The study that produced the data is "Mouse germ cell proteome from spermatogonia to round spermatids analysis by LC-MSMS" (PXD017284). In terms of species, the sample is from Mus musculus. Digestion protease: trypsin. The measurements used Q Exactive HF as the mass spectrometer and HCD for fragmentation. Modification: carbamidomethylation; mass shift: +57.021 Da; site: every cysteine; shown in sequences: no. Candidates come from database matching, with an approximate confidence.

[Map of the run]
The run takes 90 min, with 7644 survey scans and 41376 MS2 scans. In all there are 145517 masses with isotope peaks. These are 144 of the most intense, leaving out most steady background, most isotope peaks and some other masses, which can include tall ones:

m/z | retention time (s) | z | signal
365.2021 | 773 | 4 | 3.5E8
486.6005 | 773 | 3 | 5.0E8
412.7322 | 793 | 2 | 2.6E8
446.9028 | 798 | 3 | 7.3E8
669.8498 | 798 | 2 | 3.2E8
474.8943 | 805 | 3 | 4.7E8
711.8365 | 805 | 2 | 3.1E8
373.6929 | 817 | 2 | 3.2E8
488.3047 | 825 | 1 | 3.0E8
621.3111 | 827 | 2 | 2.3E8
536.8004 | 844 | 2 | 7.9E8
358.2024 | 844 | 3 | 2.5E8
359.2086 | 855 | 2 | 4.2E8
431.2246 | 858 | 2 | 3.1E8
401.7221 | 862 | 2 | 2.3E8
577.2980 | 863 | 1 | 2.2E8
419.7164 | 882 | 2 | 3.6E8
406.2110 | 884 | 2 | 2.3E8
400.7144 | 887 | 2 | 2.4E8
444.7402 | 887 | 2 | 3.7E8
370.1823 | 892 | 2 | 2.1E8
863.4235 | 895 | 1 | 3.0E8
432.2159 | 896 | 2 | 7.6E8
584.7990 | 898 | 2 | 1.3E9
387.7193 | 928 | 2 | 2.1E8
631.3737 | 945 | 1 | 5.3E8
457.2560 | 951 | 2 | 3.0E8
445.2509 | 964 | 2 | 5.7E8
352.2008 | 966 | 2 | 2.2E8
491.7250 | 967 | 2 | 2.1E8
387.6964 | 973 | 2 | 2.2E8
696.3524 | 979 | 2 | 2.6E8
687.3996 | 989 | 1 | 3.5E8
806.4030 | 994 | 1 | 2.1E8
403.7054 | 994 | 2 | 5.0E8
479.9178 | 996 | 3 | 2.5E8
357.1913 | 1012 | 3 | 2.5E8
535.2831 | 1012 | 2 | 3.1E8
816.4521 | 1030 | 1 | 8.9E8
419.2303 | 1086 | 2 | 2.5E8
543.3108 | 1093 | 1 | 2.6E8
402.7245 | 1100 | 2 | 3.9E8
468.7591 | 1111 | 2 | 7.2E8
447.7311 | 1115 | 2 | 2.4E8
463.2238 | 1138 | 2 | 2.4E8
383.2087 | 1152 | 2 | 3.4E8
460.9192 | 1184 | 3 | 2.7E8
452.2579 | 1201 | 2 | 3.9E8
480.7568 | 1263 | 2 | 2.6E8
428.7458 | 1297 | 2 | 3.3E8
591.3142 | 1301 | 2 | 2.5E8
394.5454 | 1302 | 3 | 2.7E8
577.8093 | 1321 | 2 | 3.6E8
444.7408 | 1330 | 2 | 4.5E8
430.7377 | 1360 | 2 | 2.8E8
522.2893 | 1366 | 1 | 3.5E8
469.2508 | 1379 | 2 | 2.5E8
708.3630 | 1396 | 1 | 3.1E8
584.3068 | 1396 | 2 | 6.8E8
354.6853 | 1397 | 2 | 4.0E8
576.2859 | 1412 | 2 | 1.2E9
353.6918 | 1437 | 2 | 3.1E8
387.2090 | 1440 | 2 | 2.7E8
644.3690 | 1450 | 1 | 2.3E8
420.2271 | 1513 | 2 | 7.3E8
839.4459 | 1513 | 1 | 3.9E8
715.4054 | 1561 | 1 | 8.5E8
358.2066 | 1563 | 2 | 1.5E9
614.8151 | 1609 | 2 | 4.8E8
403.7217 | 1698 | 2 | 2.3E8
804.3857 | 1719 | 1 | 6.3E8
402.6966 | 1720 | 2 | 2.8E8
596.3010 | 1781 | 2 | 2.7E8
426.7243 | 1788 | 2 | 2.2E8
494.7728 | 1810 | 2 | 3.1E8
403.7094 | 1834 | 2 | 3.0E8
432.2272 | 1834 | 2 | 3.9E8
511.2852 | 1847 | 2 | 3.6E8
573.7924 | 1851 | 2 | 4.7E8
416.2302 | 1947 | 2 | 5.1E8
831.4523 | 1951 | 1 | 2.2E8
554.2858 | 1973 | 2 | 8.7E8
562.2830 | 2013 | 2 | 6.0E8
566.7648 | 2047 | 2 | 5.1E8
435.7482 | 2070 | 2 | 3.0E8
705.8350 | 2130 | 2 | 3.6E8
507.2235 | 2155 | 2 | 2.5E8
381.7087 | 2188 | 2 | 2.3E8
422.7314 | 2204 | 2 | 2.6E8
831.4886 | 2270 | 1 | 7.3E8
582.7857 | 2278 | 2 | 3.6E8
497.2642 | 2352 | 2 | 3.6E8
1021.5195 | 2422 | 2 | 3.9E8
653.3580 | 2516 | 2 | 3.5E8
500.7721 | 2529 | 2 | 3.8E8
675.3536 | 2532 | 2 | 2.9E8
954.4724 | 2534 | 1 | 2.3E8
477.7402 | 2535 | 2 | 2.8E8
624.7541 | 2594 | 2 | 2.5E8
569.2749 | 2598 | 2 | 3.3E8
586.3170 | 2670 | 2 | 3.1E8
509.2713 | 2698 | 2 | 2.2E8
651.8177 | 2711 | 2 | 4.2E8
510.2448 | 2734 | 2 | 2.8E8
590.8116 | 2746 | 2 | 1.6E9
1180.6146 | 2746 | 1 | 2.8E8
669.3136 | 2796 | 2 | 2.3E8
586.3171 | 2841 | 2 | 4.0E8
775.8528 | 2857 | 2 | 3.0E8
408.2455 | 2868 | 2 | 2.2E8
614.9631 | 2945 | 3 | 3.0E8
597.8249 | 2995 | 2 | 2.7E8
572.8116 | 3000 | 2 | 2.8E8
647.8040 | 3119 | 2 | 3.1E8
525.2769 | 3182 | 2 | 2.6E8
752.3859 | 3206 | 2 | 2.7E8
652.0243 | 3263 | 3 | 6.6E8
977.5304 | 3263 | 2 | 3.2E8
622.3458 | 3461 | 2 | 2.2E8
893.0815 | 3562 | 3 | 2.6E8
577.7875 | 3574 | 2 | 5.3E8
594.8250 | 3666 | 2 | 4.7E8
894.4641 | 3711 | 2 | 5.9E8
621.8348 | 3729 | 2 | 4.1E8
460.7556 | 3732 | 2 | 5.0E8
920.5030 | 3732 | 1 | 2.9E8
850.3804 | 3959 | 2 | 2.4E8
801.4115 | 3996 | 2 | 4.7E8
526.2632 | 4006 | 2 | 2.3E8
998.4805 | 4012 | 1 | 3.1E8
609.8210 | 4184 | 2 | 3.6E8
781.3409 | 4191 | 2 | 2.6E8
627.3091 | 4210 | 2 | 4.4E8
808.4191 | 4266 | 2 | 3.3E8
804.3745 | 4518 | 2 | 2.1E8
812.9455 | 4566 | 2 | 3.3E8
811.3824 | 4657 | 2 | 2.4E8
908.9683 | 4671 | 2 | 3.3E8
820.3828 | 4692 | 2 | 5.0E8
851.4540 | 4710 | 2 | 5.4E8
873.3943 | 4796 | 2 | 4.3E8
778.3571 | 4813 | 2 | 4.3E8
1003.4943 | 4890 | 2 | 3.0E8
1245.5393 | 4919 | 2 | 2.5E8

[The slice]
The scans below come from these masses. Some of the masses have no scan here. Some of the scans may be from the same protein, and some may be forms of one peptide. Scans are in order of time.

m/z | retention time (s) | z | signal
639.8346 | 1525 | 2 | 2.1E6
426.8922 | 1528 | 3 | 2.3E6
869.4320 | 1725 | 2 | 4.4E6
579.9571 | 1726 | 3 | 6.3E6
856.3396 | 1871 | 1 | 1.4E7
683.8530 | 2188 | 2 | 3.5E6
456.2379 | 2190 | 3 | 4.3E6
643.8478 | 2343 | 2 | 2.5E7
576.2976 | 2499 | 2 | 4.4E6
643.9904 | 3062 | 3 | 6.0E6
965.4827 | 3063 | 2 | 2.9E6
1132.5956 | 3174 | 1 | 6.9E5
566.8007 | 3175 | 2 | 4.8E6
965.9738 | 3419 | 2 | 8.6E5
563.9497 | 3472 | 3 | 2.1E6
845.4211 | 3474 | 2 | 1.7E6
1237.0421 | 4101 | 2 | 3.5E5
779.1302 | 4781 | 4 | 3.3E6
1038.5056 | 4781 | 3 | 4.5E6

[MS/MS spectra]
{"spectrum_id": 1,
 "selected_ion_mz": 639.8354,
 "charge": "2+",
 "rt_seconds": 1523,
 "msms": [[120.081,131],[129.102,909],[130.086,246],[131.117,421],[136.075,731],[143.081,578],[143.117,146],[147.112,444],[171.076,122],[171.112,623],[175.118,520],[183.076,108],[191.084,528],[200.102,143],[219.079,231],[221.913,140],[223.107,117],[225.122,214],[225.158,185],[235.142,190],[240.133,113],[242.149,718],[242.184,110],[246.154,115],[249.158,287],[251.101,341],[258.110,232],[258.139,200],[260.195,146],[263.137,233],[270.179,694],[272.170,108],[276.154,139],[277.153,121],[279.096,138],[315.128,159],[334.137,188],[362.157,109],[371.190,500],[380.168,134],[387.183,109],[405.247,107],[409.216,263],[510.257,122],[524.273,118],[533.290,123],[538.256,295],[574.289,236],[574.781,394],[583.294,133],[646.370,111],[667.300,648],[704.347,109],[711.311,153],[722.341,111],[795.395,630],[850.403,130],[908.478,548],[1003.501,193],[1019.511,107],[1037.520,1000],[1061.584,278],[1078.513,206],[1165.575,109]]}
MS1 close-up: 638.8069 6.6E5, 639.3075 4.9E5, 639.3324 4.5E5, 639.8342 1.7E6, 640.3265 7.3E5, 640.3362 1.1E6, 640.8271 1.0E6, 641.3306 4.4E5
Sequence: IQELKEEYAR
P(correct): 0.99
Alternatives: none
Protein: Kinetochore protein Spc25 (Spc25, Q3UA16)
Marked peaks: 175.118 -> y1, 246.154 -> y2, 409.216 -> y3, 538.256 -> y4, 667.300 -> y5, 795.395 -> y6, 908.478 -> y7, 1037.520 -> y8, 1165.575 -> y9, 583.294 -> y9++, 242.149 -> b2, 371.190 -> b3, 1019.511 -> y8-H2O, 510.257 -> y8-H2O++, 574.289 -> y9-H2O++, 574.781 -> y9-NH3++, 225.122 -> b2-NH3, 242.184 -> LK internal, 387.183 -> KEE internal, 136.075 -> Imm-Y

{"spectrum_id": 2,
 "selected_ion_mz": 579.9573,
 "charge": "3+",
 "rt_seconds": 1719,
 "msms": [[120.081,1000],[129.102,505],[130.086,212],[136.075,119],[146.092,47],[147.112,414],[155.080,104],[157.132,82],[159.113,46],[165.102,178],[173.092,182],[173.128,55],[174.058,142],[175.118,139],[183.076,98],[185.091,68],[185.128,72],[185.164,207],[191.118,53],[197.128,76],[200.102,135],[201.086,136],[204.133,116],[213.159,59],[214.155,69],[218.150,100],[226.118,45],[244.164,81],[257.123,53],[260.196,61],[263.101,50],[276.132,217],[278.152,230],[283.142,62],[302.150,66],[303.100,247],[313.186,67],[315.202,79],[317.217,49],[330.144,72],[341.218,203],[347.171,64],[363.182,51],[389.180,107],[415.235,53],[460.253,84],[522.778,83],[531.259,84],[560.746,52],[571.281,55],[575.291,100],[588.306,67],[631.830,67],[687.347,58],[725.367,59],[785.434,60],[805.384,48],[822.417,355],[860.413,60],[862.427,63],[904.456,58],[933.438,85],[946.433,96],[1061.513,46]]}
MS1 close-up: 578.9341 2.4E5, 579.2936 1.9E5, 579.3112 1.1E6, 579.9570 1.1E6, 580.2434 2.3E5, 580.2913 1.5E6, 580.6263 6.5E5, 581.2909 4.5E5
Sequence: EAFQLAQQPHQNQAK
P(correct): 0.99
Alternatives: none
Protein: Non-SMC condensin I complex, subunit G (Ncapg, E9PWG6)
Marked peaks: 147.112 -> y1, 218.150 -> y2, 460.253 -> y4, 588.306 -> y5, 725.367 -> y6, 363.182 -> y6++, 822.417 -> y7, 575.291 -> y10++, 631.830 -> y11++, 201.086 -> b2, 129.102 -> y1-H2O, 130.086 -> y1-NH3, 805.384 -> y7-NH3, 933.438 -> y8-NH3, 1061.513 -> y9-NH3, 531.259 -> y9-NH3++, 687.347 -> y12-NH3++, 183.076 -> b2-H2O, 330.144 -> b3-H2O, 571.281 -> b5-H2O, 173.092 -> a2, 157.132 -> LA-CO internal, 185.128 -> LA internal, 200.102 -> AQ internal, 226.118 -> QP internal, 257.123 -> QQ internal, 276.132 -> FQ internal, 313.186 -> QLA internal, 347.171 -> AFQ internal, 120.081 -> Imm-F

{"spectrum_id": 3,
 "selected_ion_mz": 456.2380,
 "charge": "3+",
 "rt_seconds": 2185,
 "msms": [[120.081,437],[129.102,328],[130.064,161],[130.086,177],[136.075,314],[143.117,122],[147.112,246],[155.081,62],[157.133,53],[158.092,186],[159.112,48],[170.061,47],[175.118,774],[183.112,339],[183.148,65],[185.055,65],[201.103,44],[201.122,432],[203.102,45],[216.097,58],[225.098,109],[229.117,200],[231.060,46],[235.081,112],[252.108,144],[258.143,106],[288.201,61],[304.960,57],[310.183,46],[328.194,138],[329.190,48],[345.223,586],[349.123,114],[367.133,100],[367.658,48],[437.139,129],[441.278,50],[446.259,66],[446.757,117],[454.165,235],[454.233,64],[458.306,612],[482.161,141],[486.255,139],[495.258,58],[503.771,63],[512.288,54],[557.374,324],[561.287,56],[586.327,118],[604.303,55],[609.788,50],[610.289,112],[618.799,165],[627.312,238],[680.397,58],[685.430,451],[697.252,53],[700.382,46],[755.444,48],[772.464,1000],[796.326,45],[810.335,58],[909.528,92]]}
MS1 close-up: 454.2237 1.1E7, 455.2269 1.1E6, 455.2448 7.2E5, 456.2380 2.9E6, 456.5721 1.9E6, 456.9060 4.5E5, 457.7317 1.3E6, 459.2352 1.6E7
Sequence: LDDNHSQVLGLR
P(correct): 0.99
Alternatives: none
Protein: Kinetochore protein Spc25 (Spc25, Q3UA16)
Marked peaks: 175.118 -> y1, 288.201 -> y2, 345.223 -> y3, 458.306 -> y4, 557.374 -> y5, 685.430 -> y6, 772.464 -> y7, 909.528 -> y8, 512.288 -> y9++, 627.312 -> y11++, 229.117 -> b2, 810.335 -> b7, 158.092 -> y1-NH3, 328.194 -> y3-NH3, 441.278 -> y4-NH3, 755.444 -> y7-NH3, 446.259 -> y8-H2O++, 503.771 -> y9-NH3++, 561.287 -> y10-NH3++, 618.799 -> y11-NH3++, 201.122 -> a2, 216.097 -> SQ internal, 225.098 -> HS internal, 231.060 -> DD internal, 252.108 -> NH internal, 367.133 -> DNH internal, 454.165 -> DNHS internal, 482.161 -> DDNH internal

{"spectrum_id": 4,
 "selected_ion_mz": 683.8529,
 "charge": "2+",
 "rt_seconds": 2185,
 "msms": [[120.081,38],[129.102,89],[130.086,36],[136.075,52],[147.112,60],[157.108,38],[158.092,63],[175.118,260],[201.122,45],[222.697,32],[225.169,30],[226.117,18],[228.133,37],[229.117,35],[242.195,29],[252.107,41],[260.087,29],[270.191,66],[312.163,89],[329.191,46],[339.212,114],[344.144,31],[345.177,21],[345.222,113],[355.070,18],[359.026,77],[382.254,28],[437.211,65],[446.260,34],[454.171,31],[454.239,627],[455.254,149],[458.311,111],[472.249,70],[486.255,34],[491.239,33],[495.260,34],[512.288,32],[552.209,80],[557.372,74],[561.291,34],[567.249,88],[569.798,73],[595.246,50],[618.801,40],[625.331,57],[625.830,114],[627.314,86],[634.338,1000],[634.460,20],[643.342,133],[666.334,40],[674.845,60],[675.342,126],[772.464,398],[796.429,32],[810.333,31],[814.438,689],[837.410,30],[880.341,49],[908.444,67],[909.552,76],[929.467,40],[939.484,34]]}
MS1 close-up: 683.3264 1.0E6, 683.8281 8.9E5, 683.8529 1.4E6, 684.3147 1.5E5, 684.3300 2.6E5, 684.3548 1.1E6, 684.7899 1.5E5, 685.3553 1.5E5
Same neutral mass as scan 3, in a different charge state and at about the same time. Shared peaks include that scan's b7, y1, y3, y4, y5, y7, y9++ and y11++.
Sequence: LDDNHSQVLGLR
P(correct): 0.99
Alternatives: none
Protein: Kinetochore protein Spc25 (Spc25, Q3UA16)
Marked peaks: 175.118 -> y1, 345.222 -> y3, 458.311 -> y4, 557.372 -> y5, 772.464 -> y7, 512.288 -> y9++, 569.798 -> y10++, 627.314 -> y11++, 229.117 -> b2, 344.144 -> b3, 595.246 -> b5, 810.333 -> b7, 157.108 -> y1-H2O, 158.092 -> y1-NH3, 270.191 -> y2-H2O, 446.260 -> y8-H2O++, 561.291 -> y10-NH3++, 618.801 -> y11-NH3++, 201.122 -> a2, 567.249 -> a5, 674.845 -> prec-H2O++, 675.342 -> prec-NH3++

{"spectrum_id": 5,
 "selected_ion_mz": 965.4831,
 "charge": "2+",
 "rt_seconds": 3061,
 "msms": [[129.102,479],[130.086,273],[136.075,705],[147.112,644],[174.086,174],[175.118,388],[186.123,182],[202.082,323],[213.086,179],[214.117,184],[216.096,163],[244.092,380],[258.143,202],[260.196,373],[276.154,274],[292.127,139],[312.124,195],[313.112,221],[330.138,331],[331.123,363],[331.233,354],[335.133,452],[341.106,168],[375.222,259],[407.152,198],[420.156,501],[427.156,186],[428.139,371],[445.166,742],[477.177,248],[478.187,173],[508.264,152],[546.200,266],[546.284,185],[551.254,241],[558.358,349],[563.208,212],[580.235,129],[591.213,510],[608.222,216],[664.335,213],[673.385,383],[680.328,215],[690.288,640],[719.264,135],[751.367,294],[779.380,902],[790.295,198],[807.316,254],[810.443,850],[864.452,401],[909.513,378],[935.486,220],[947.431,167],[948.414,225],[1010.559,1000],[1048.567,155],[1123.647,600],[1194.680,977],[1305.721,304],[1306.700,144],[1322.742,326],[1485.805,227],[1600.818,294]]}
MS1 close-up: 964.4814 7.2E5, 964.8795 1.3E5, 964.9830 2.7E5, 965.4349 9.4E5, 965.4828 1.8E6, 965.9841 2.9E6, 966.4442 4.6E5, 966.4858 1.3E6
Sequence: NSQDYQALTVHDNLAIK
P(correct): 0.99
Alternatives: none
Protein: Non-SMC condensin I complex, subunit G (Ncapg, E9PWG6)
Marked peaks: 147.112 -> y1, 260.196 -> y2, 331.233 -> y3, 558.358 -> y5, 673.385 -> y6, 810.443 -> y7, 909.513 -> y8, 1010.559 -> y9, 1123.647 -> y10, 1194.680 -> y11, 1322.742 -> y12, 1485.805 -> y13, 1600.818 -> y14, 202.082 -> b2, 330.138 -> b3, 445.166 -> b4, 608.222 -> b5, 807.316 -> b7, 129.102 -> y1-H2O, 130.086 -> y1-NH3, 1305.721 -> y12-NH3, 313.112 -> b3-NH3, 427.156 -> b4-H2O, 428.139 -> b4-NH3, 719.264 -> b6-NH3, 790.295 -> b7-NH3, 174.086 -> a2, 580.235 -> a5, 216.096 -> SQ internal, 244.092 -> QD internal, 292.127 -> YQ internal, 331.123 -> SQD internal, 407.152 -> QDY internal, 478.187 -> DYQA internal, 136.075 -> Imm-Y

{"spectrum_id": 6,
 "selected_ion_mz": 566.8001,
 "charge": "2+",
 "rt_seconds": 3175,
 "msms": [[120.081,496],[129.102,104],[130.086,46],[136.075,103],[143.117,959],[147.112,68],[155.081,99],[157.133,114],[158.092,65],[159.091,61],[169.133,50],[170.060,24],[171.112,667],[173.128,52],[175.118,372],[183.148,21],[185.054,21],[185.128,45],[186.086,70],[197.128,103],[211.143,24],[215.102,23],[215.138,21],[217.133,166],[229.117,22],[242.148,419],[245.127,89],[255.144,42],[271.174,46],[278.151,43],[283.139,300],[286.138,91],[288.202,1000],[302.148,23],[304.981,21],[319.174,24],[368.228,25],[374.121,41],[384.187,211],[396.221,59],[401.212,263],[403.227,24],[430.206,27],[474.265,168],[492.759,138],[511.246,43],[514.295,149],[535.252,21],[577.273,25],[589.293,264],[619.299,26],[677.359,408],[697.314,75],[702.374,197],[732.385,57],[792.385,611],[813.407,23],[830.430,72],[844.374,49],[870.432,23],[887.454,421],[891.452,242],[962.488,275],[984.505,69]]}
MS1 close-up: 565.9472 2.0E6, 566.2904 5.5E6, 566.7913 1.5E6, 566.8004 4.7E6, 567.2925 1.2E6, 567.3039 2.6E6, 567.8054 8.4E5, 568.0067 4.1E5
Sequence: GIAVDYLPER
P(correct): 0.99
Alternatives: none
Protein: Prolyl 4-hydroxylase subunit alpha-1 (P4ha1, Q60715)
Marked peaks: 175.118 -> y1, 401.212 -> y3, 514.295 -> y4, 677.359 -> y5, 792.385 -> y6, 891.452 -> y7, 962.488 -> y8, 171.112 -> b2, 242.148 -> b3, 619.299 -> b6, 732.385 -> b7, 158.092 -> y1-NH3, 384.187 -> y3-NH3, 143.117 -> a2, 157.133 -> IA-CO internal, 183.148 -> LP-CO internal, 185.128 -> IA internal, 211.143 -> LP internal, 215.102 -> VD internal, 286.138 -> AVD internal, 136.075 -> Imm-Y

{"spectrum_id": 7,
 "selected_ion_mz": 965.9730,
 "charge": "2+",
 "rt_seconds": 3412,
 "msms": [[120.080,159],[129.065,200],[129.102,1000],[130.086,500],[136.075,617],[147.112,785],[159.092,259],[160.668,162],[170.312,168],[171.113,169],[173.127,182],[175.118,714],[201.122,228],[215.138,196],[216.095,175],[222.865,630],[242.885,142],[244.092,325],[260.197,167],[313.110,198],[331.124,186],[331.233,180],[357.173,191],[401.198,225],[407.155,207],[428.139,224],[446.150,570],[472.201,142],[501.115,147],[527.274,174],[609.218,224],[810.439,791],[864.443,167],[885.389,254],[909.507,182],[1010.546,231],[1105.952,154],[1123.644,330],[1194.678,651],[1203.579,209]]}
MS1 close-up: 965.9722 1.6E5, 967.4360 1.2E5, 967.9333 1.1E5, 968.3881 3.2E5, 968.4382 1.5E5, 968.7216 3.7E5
Against scan 5, the neutral mass is about 0.98 Da heavier. Recurring here: that scan's y1, y2, y3, y7, y8, y9, y10 and y11. Shifted by that mass: scan 5's b3 to 331.124, b4 to 446.150.
Sequence: N(+0.98)SQDYQALTVHDNLAIK
P(correct): 0.95
Alternatives: none
Protein: Non-SMC condensin I complex, subunit G (Ncapg, E9PWG6)
Marked peaks: 147.112 -> y1, 260.197 -> y2, 331.233 -> y3, 810.439 -> y7, 909.507 -> y8, 1010.546 -> y9, 1123.644 -> y10, 1194.678 -> y11, 331.124 -> b3, 446.150 -> b4, 609.218 -> b5, 129.102 -> y1-H2O, 130.086 -> y1-NH3, 313.110 -> b3-H2O, 428.139 -> b4-H2O, 173.127 -> TV-CO internal, 201.122 -> TV internal, 215.138 -> LT internal, 216.095 -> SQ internal, 244.092 -> QD internal, 407.155 -> QDY internal, 136.075 -> Imm-Y

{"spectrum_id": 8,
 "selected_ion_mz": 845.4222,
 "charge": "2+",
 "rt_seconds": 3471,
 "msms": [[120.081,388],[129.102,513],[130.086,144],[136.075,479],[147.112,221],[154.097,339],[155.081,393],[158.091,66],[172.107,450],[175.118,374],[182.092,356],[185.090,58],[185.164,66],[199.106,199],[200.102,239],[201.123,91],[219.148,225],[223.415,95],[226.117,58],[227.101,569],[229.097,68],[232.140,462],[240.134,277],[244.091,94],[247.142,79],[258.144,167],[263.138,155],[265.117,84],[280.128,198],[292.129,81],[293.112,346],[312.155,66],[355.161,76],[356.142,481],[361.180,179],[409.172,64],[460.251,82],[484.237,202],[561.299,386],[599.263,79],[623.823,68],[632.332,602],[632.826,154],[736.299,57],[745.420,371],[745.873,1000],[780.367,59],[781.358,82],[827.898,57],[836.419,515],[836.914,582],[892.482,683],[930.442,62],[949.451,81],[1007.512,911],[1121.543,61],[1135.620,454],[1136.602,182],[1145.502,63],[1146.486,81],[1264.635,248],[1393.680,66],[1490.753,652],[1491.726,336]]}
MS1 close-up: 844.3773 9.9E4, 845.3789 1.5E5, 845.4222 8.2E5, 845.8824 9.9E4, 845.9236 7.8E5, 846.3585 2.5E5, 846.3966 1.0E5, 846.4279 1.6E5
Sequence: QAPEEKDFLATVEGR
P(correct): 0.99
Alternatives: none
Protein: G-patch domain and KOW motifs-containing protein (Gpkow, Q56A08)
Marked peaks: 175.118 -> y1, 232.140 -> y2, 361.180 -> y3, 460.251 -> y4, 561.299 -> y5, 632.332 -> y6, 745.420 -> y7, 892.482 -> y8, 1007.512 -> y9, 1135.620 -> y10, 1264.635 -> y11, 632.826 -> y11++, 1393.680 -> y12, 1490.753 -> y13, 745.873 -> y13++, 200.102 -> b2, 158.091 -> y1-NH3, 623.823 -> y11-H2O++, 182.092 -> b2-H2O, 280.128 -> b3-NH3, 409.172 -> b4-NH3, 172.107 -> a2, 836.419 -> prec-H2O++, 836.914 -> prec-NH3++, 199.106 -> PE-CO internal, 201.123 -> TV internal, 227.101 -> PE internal, 240.134 -> EK-H2O internal, 258.144 -> EK internal, 356.142 -> PEE internal, 484.237 -> PEEK internal, 599.263 -> PEEKD internal, 120.081 -> Imm-F

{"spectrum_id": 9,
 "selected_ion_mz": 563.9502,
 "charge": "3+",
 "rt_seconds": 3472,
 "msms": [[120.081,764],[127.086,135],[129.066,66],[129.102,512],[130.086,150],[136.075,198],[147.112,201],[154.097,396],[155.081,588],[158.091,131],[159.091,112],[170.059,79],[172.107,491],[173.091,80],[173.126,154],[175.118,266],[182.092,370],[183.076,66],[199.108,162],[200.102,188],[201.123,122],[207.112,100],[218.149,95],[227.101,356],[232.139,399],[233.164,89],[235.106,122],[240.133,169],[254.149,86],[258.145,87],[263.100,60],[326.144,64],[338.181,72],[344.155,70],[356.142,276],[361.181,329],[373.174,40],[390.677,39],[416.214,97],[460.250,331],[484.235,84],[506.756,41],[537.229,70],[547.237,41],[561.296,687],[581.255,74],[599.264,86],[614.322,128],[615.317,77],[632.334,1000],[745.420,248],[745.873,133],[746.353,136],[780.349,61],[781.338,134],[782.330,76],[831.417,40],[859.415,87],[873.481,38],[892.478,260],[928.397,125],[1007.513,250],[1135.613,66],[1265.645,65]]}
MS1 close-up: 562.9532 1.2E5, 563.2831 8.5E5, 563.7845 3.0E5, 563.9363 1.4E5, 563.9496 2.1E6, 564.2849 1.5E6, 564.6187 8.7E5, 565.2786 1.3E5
Same neutral mass as scan 8, in a different charge state and at about the same time. The peaks in common include that scan's y4, y5, y6, y7, y8, y9, y10 and y13++.
Sequence: QAPEEKDFLATVEGR
P(correct): 0.99
Alternatives: none
Protein: G-patch domain and KOW motifs-containing protein (Gpkow, Q56A08)
Marked peaks: 175.118 -> y1, 232.139 -> y2, 361.181 -> y3, 460.250 -> y4, 561.296 -> y5, 632.334 -> y6, 745.420 -> y7, 892.478 -> y8, 1007.513 -> y9, 1135.613 -> y10, 745.873 -> y13++, 200.102 -> b2, 158.091 -> y1-NH3, 344.155 -> y3-NH3, 614.322 -> y6-H2O, 182.092 -> b2-H2O, 183.076 -> b2-NH3, 537.229 -> b5-H2O, 780.349 -> b7-H2O, 781.338 -> b7-NH3, 390.677 -> b7-H2O++, 928.397 -> b8-NH3, 172.107 -> a2, 155.081 -> AT-H2O internal, 173.091 -> AT internal, 173.126 -> TV-CO internal, 199.108 -> PE-CO internal, 201.123 -> TV internal, 227.101 -> PE internal, 235.106 -> DF-CO internal, 240.133 -> EK-H2O internal, 258.145 -> EK internal, 263.100 -> DF internal, 356.142 -> PEE internal, 484.235 -> PEEK internal, 599.264 -> PEEKD internal, 120.081 -> Imm-F

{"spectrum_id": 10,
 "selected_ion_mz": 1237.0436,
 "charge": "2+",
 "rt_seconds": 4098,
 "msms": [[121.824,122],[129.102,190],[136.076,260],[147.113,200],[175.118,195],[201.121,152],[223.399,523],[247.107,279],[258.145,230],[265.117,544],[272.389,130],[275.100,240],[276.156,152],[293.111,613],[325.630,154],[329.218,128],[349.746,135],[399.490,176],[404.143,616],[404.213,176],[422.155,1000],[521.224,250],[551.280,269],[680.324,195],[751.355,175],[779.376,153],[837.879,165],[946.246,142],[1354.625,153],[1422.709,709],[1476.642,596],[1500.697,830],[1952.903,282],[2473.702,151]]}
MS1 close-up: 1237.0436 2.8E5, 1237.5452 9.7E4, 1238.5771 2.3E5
Sequence: EYEVYDSSPHLECLAEFQEK
P(correct): 0.99
Alternatives: none
Protein: Kinetochore protein Spc25 (Spc25, Q3UA16)
Marked peaks: 147.113 -> y1, 276.156 -> y2, 404.213 -> y3, 551.280 -> y4, 680.324 -> y5, 751.355 -> y6, 1500.697 -> y12, 837.879 -> y14++, 1952.903 -> y16, 293.111 -> b2, 422.155 -> b3, 521.224 -> b4, 129.102 -> y1-H2O, 258.145 -> y2-H2O, 275.100 -> b2-H2O, 404.143 -> b3-H2O, 265.117 -> a2, 136.076 -> Imm-Y

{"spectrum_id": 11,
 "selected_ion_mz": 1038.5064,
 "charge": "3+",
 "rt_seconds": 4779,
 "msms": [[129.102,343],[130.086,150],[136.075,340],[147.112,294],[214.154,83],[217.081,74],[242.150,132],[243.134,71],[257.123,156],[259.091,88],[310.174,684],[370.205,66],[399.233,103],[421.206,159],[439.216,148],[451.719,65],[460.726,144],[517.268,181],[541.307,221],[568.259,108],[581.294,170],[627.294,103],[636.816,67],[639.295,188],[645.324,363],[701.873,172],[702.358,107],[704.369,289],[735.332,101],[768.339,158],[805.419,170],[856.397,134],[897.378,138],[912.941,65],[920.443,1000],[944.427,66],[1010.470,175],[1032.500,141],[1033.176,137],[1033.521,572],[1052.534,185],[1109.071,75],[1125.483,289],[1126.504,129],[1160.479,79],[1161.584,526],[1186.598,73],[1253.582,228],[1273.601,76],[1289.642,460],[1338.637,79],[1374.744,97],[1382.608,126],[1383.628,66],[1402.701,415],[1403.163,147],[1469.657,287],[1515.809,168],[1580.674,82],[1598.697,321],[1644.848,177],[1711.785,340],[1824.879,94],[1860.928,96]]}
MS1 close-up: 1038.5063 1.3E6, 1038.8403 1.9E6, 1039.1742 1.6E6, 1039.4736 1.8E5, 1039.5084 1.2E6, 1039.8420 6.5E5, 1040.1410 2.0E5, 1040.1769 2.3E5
Sequence: RLEAAYTDLQQILESEKDLEEAEEYK
P(correct): 0.99
Alternatives: none
Protein: Tubulin-specific chaperone A (Tbca, P48428)
Marked peaks: 147.112 -> y1, 310.174 -> y2, 439.216 -> y3, 568.259 -> y4, 639.295 -> y5, 768.339 -> y6, 897.378 -> y7, 1010.470 -> y8, 1125.483 -> y9, 1253.582 -> y10, 627.294 -> y10++, 1469.657 -> y12, 735.332 -> y12++, 1598.697 -> y13, 1711.785 -> y14, 856.397 -> y14++, 1824.879 -> y15, 912.941 -> y15++, 399.233 -> b3, 541.307 -> b5, 704.369 -> b6, 805.419 -> b7, 920.443 -> b8, 460.726 -> b8++, 1033.521 -> b9, 517.268 -> b9++, 1161.584 -> b10, 581.294 -> b10++, 1289.642 -> b11, 645.324 -> b11++, 701.873 -> b12++, 1515.809 -> b13, 1644.848 -> b14, 1860.928 -> b16, 1052.534 -> b18++, 1109.071 -> b19++, 129.102 -> y1-H2O, 130.086 -> y1-NH3, 421.206 -> y3-H2O, 1580.674 -> y13-H2O, 451.719 -> b8-H2O++, 636.816 -> b11-NH3++, 1032.500 -> prec-H2O+++, 214.154 -> LQ-CO internal, 217.081 -> TD internal, 242.150 -> LQ internal, 243.134 -> LE internal, 257.123 -> QQ internal, 259.091 -> EE internal, 370.205 -> LQQ internal, 136.075 -> Imm-Y

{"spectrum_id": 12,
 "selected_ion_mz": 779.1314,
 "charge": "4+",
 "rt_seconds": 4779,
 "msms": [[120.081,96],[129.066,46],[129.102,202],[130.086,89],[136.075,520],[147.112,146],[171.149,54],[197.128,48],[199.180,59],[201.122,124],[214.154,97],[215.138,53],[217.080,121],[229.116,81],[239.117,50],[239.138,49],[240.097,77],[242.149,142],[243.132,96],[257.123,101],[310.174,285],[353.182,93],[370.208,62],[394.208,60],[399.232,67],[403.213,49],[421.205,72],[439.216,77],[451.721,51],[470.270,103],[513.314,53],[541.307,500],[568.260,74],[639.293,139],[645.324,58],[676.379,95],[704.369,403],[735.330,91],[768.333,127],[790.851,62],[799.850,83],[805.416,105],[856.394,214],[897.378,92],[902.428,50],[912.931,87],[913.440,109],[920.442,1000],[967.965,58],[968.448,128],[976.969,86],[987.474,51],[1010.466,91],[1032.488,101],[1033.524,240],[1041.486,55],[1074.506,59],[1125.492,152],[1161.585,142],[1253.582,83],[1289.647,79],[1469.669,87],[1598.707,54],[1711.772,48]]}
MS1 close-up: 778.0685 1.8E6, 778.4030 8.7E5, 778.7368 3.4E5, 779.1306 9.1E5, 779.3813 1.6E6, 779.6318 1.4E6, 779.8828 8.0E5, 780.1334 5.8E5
The same neutral mass as scan 11, at another charge and at about the same time. The peaks in common include scan 11's y9, y10, y12, y12++, y13, y14, y14++ and y15++.
Sequence: RLEAAYTDLQQILESEKDLEEAEEYK
P(correct): 0.99
Alternatives: none
Protein: Tubulin-specific chaperone A (Tbca, P48428)
Marked peaks: 147.112 -> y1, 310.174 -> y2, 439.216 -> y3, 568.260 -> y4, 639.293 -> y5, 768.333 -> y6, 897.378 -> y7, 1010.466 -> y8, 1125.492 -> y9, 1253.582 -> y10, 1469.669 -> y12, 735.330 -> y12++, 1598.707 -> y13, 799.850 -> y13++, 1711.772 -> y14, 856.394 -> y14++, 912.931 -> y15++, 976.969 -> y16++, 399.232 -> b3, 470.270 -> b4, 541.307 -> b5, 704.369 -> b6, 805.416 -> b7, 403.213 -> b7++, 920.442 -> b8, 1033.524 -> b9, 1161.585 -> b10, 1289.647 -> b11, 645.324 -> b11++, 129.102 -> y1-H2O, 130.086 -> y1-NH3, 421.205 -> y3-H2O, 790.851 -> y13-H2O++, 967.965 -> y16-H2O++, 968.448 -> y16-NH3++, 1032.488 -> y17-NH3++, 394.208 -> b7-H2O++, 902.428 -> b8-H2O, 451.721 -> b8-H2O++, 513.314 -> a5, 676.379 -> a6, 201.122 -> DL-CO internal, 214.154 -> LQ-CO internal, 215.138 -> LE-CO internal, 217.080 -> TD internal, 229.116 -> DL internal, 242.149 -> LQ internal, 243.132 -> LE internal, 257.123 -> QQ internal, 370.208 -> LQQ internal, 136.075 -> Imm-Y, 913.440 -> y15++ isotope

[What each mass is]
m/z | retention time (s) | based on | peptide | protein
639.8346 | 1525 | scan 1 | IQELKEEYAR | Spc25
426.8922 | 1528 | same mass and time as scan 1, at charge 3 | IQELKEEYAR | Spc25
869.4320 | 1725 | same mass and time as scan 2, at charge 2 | EAFQLAQQPHQNQAK | Ncapg
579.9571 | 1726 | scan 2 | EAFQLAQQPHQNQAK | Ncapg
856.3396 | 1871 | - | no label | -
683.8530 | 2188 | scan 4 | LDDNHSQVLGLR | Spc25
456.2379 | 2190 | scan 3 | LDDNHSQVLGLR | Spc25
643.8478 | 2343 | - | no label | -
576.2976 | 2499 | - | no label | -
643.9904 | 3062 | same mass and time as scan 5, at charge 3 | NSQDYQALTVHDNLAIK | Ncapg
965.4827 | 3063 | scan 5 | NSQDYQALTVHDNLAIK | Ncapg
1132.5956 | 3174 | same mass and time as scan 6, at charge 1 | GIAVDYLPER | P4ha1
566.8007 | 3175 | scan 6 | GIAVDYLPER | P4ha1
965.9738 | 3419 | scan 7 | N(+0.98)SQDYQALTVHDNLAIK | Ncapg
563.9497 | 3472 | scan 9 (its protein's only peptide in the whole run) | QAPEEKDFLATVEGR | Gpkow (rests on one peptide)
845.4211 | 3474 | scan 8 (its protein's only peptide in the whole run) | QAPEEKDFLATVEGR | Gpkow (rests on one peptide)
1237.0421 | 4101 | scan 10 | EYEVYDSSPHLECLAEFQEK | Spc25
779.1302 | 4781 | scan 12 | RLEAAYTDLQQILESEKDLEEAEEYK | Tbca
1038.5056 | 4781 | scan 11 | RLEAAYTDLQQILESEKDLEEAEEYK | Tbca

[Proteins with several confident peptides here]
- Scans 1, 3, 4 and 10: 3 peptides of Kinetochore protein Spc25 (Spc25, Q3UA16). These scans cover residues 24-35, 105-114 and 183-202 of its 226 residues.
- Scans 2, 5 and 7: 2 peptides of Non-SMC condensin I complex, subunit G (Ncapg, E9PWG6). These scans cover residues 12-26 and 815-831 of its 1004 residues.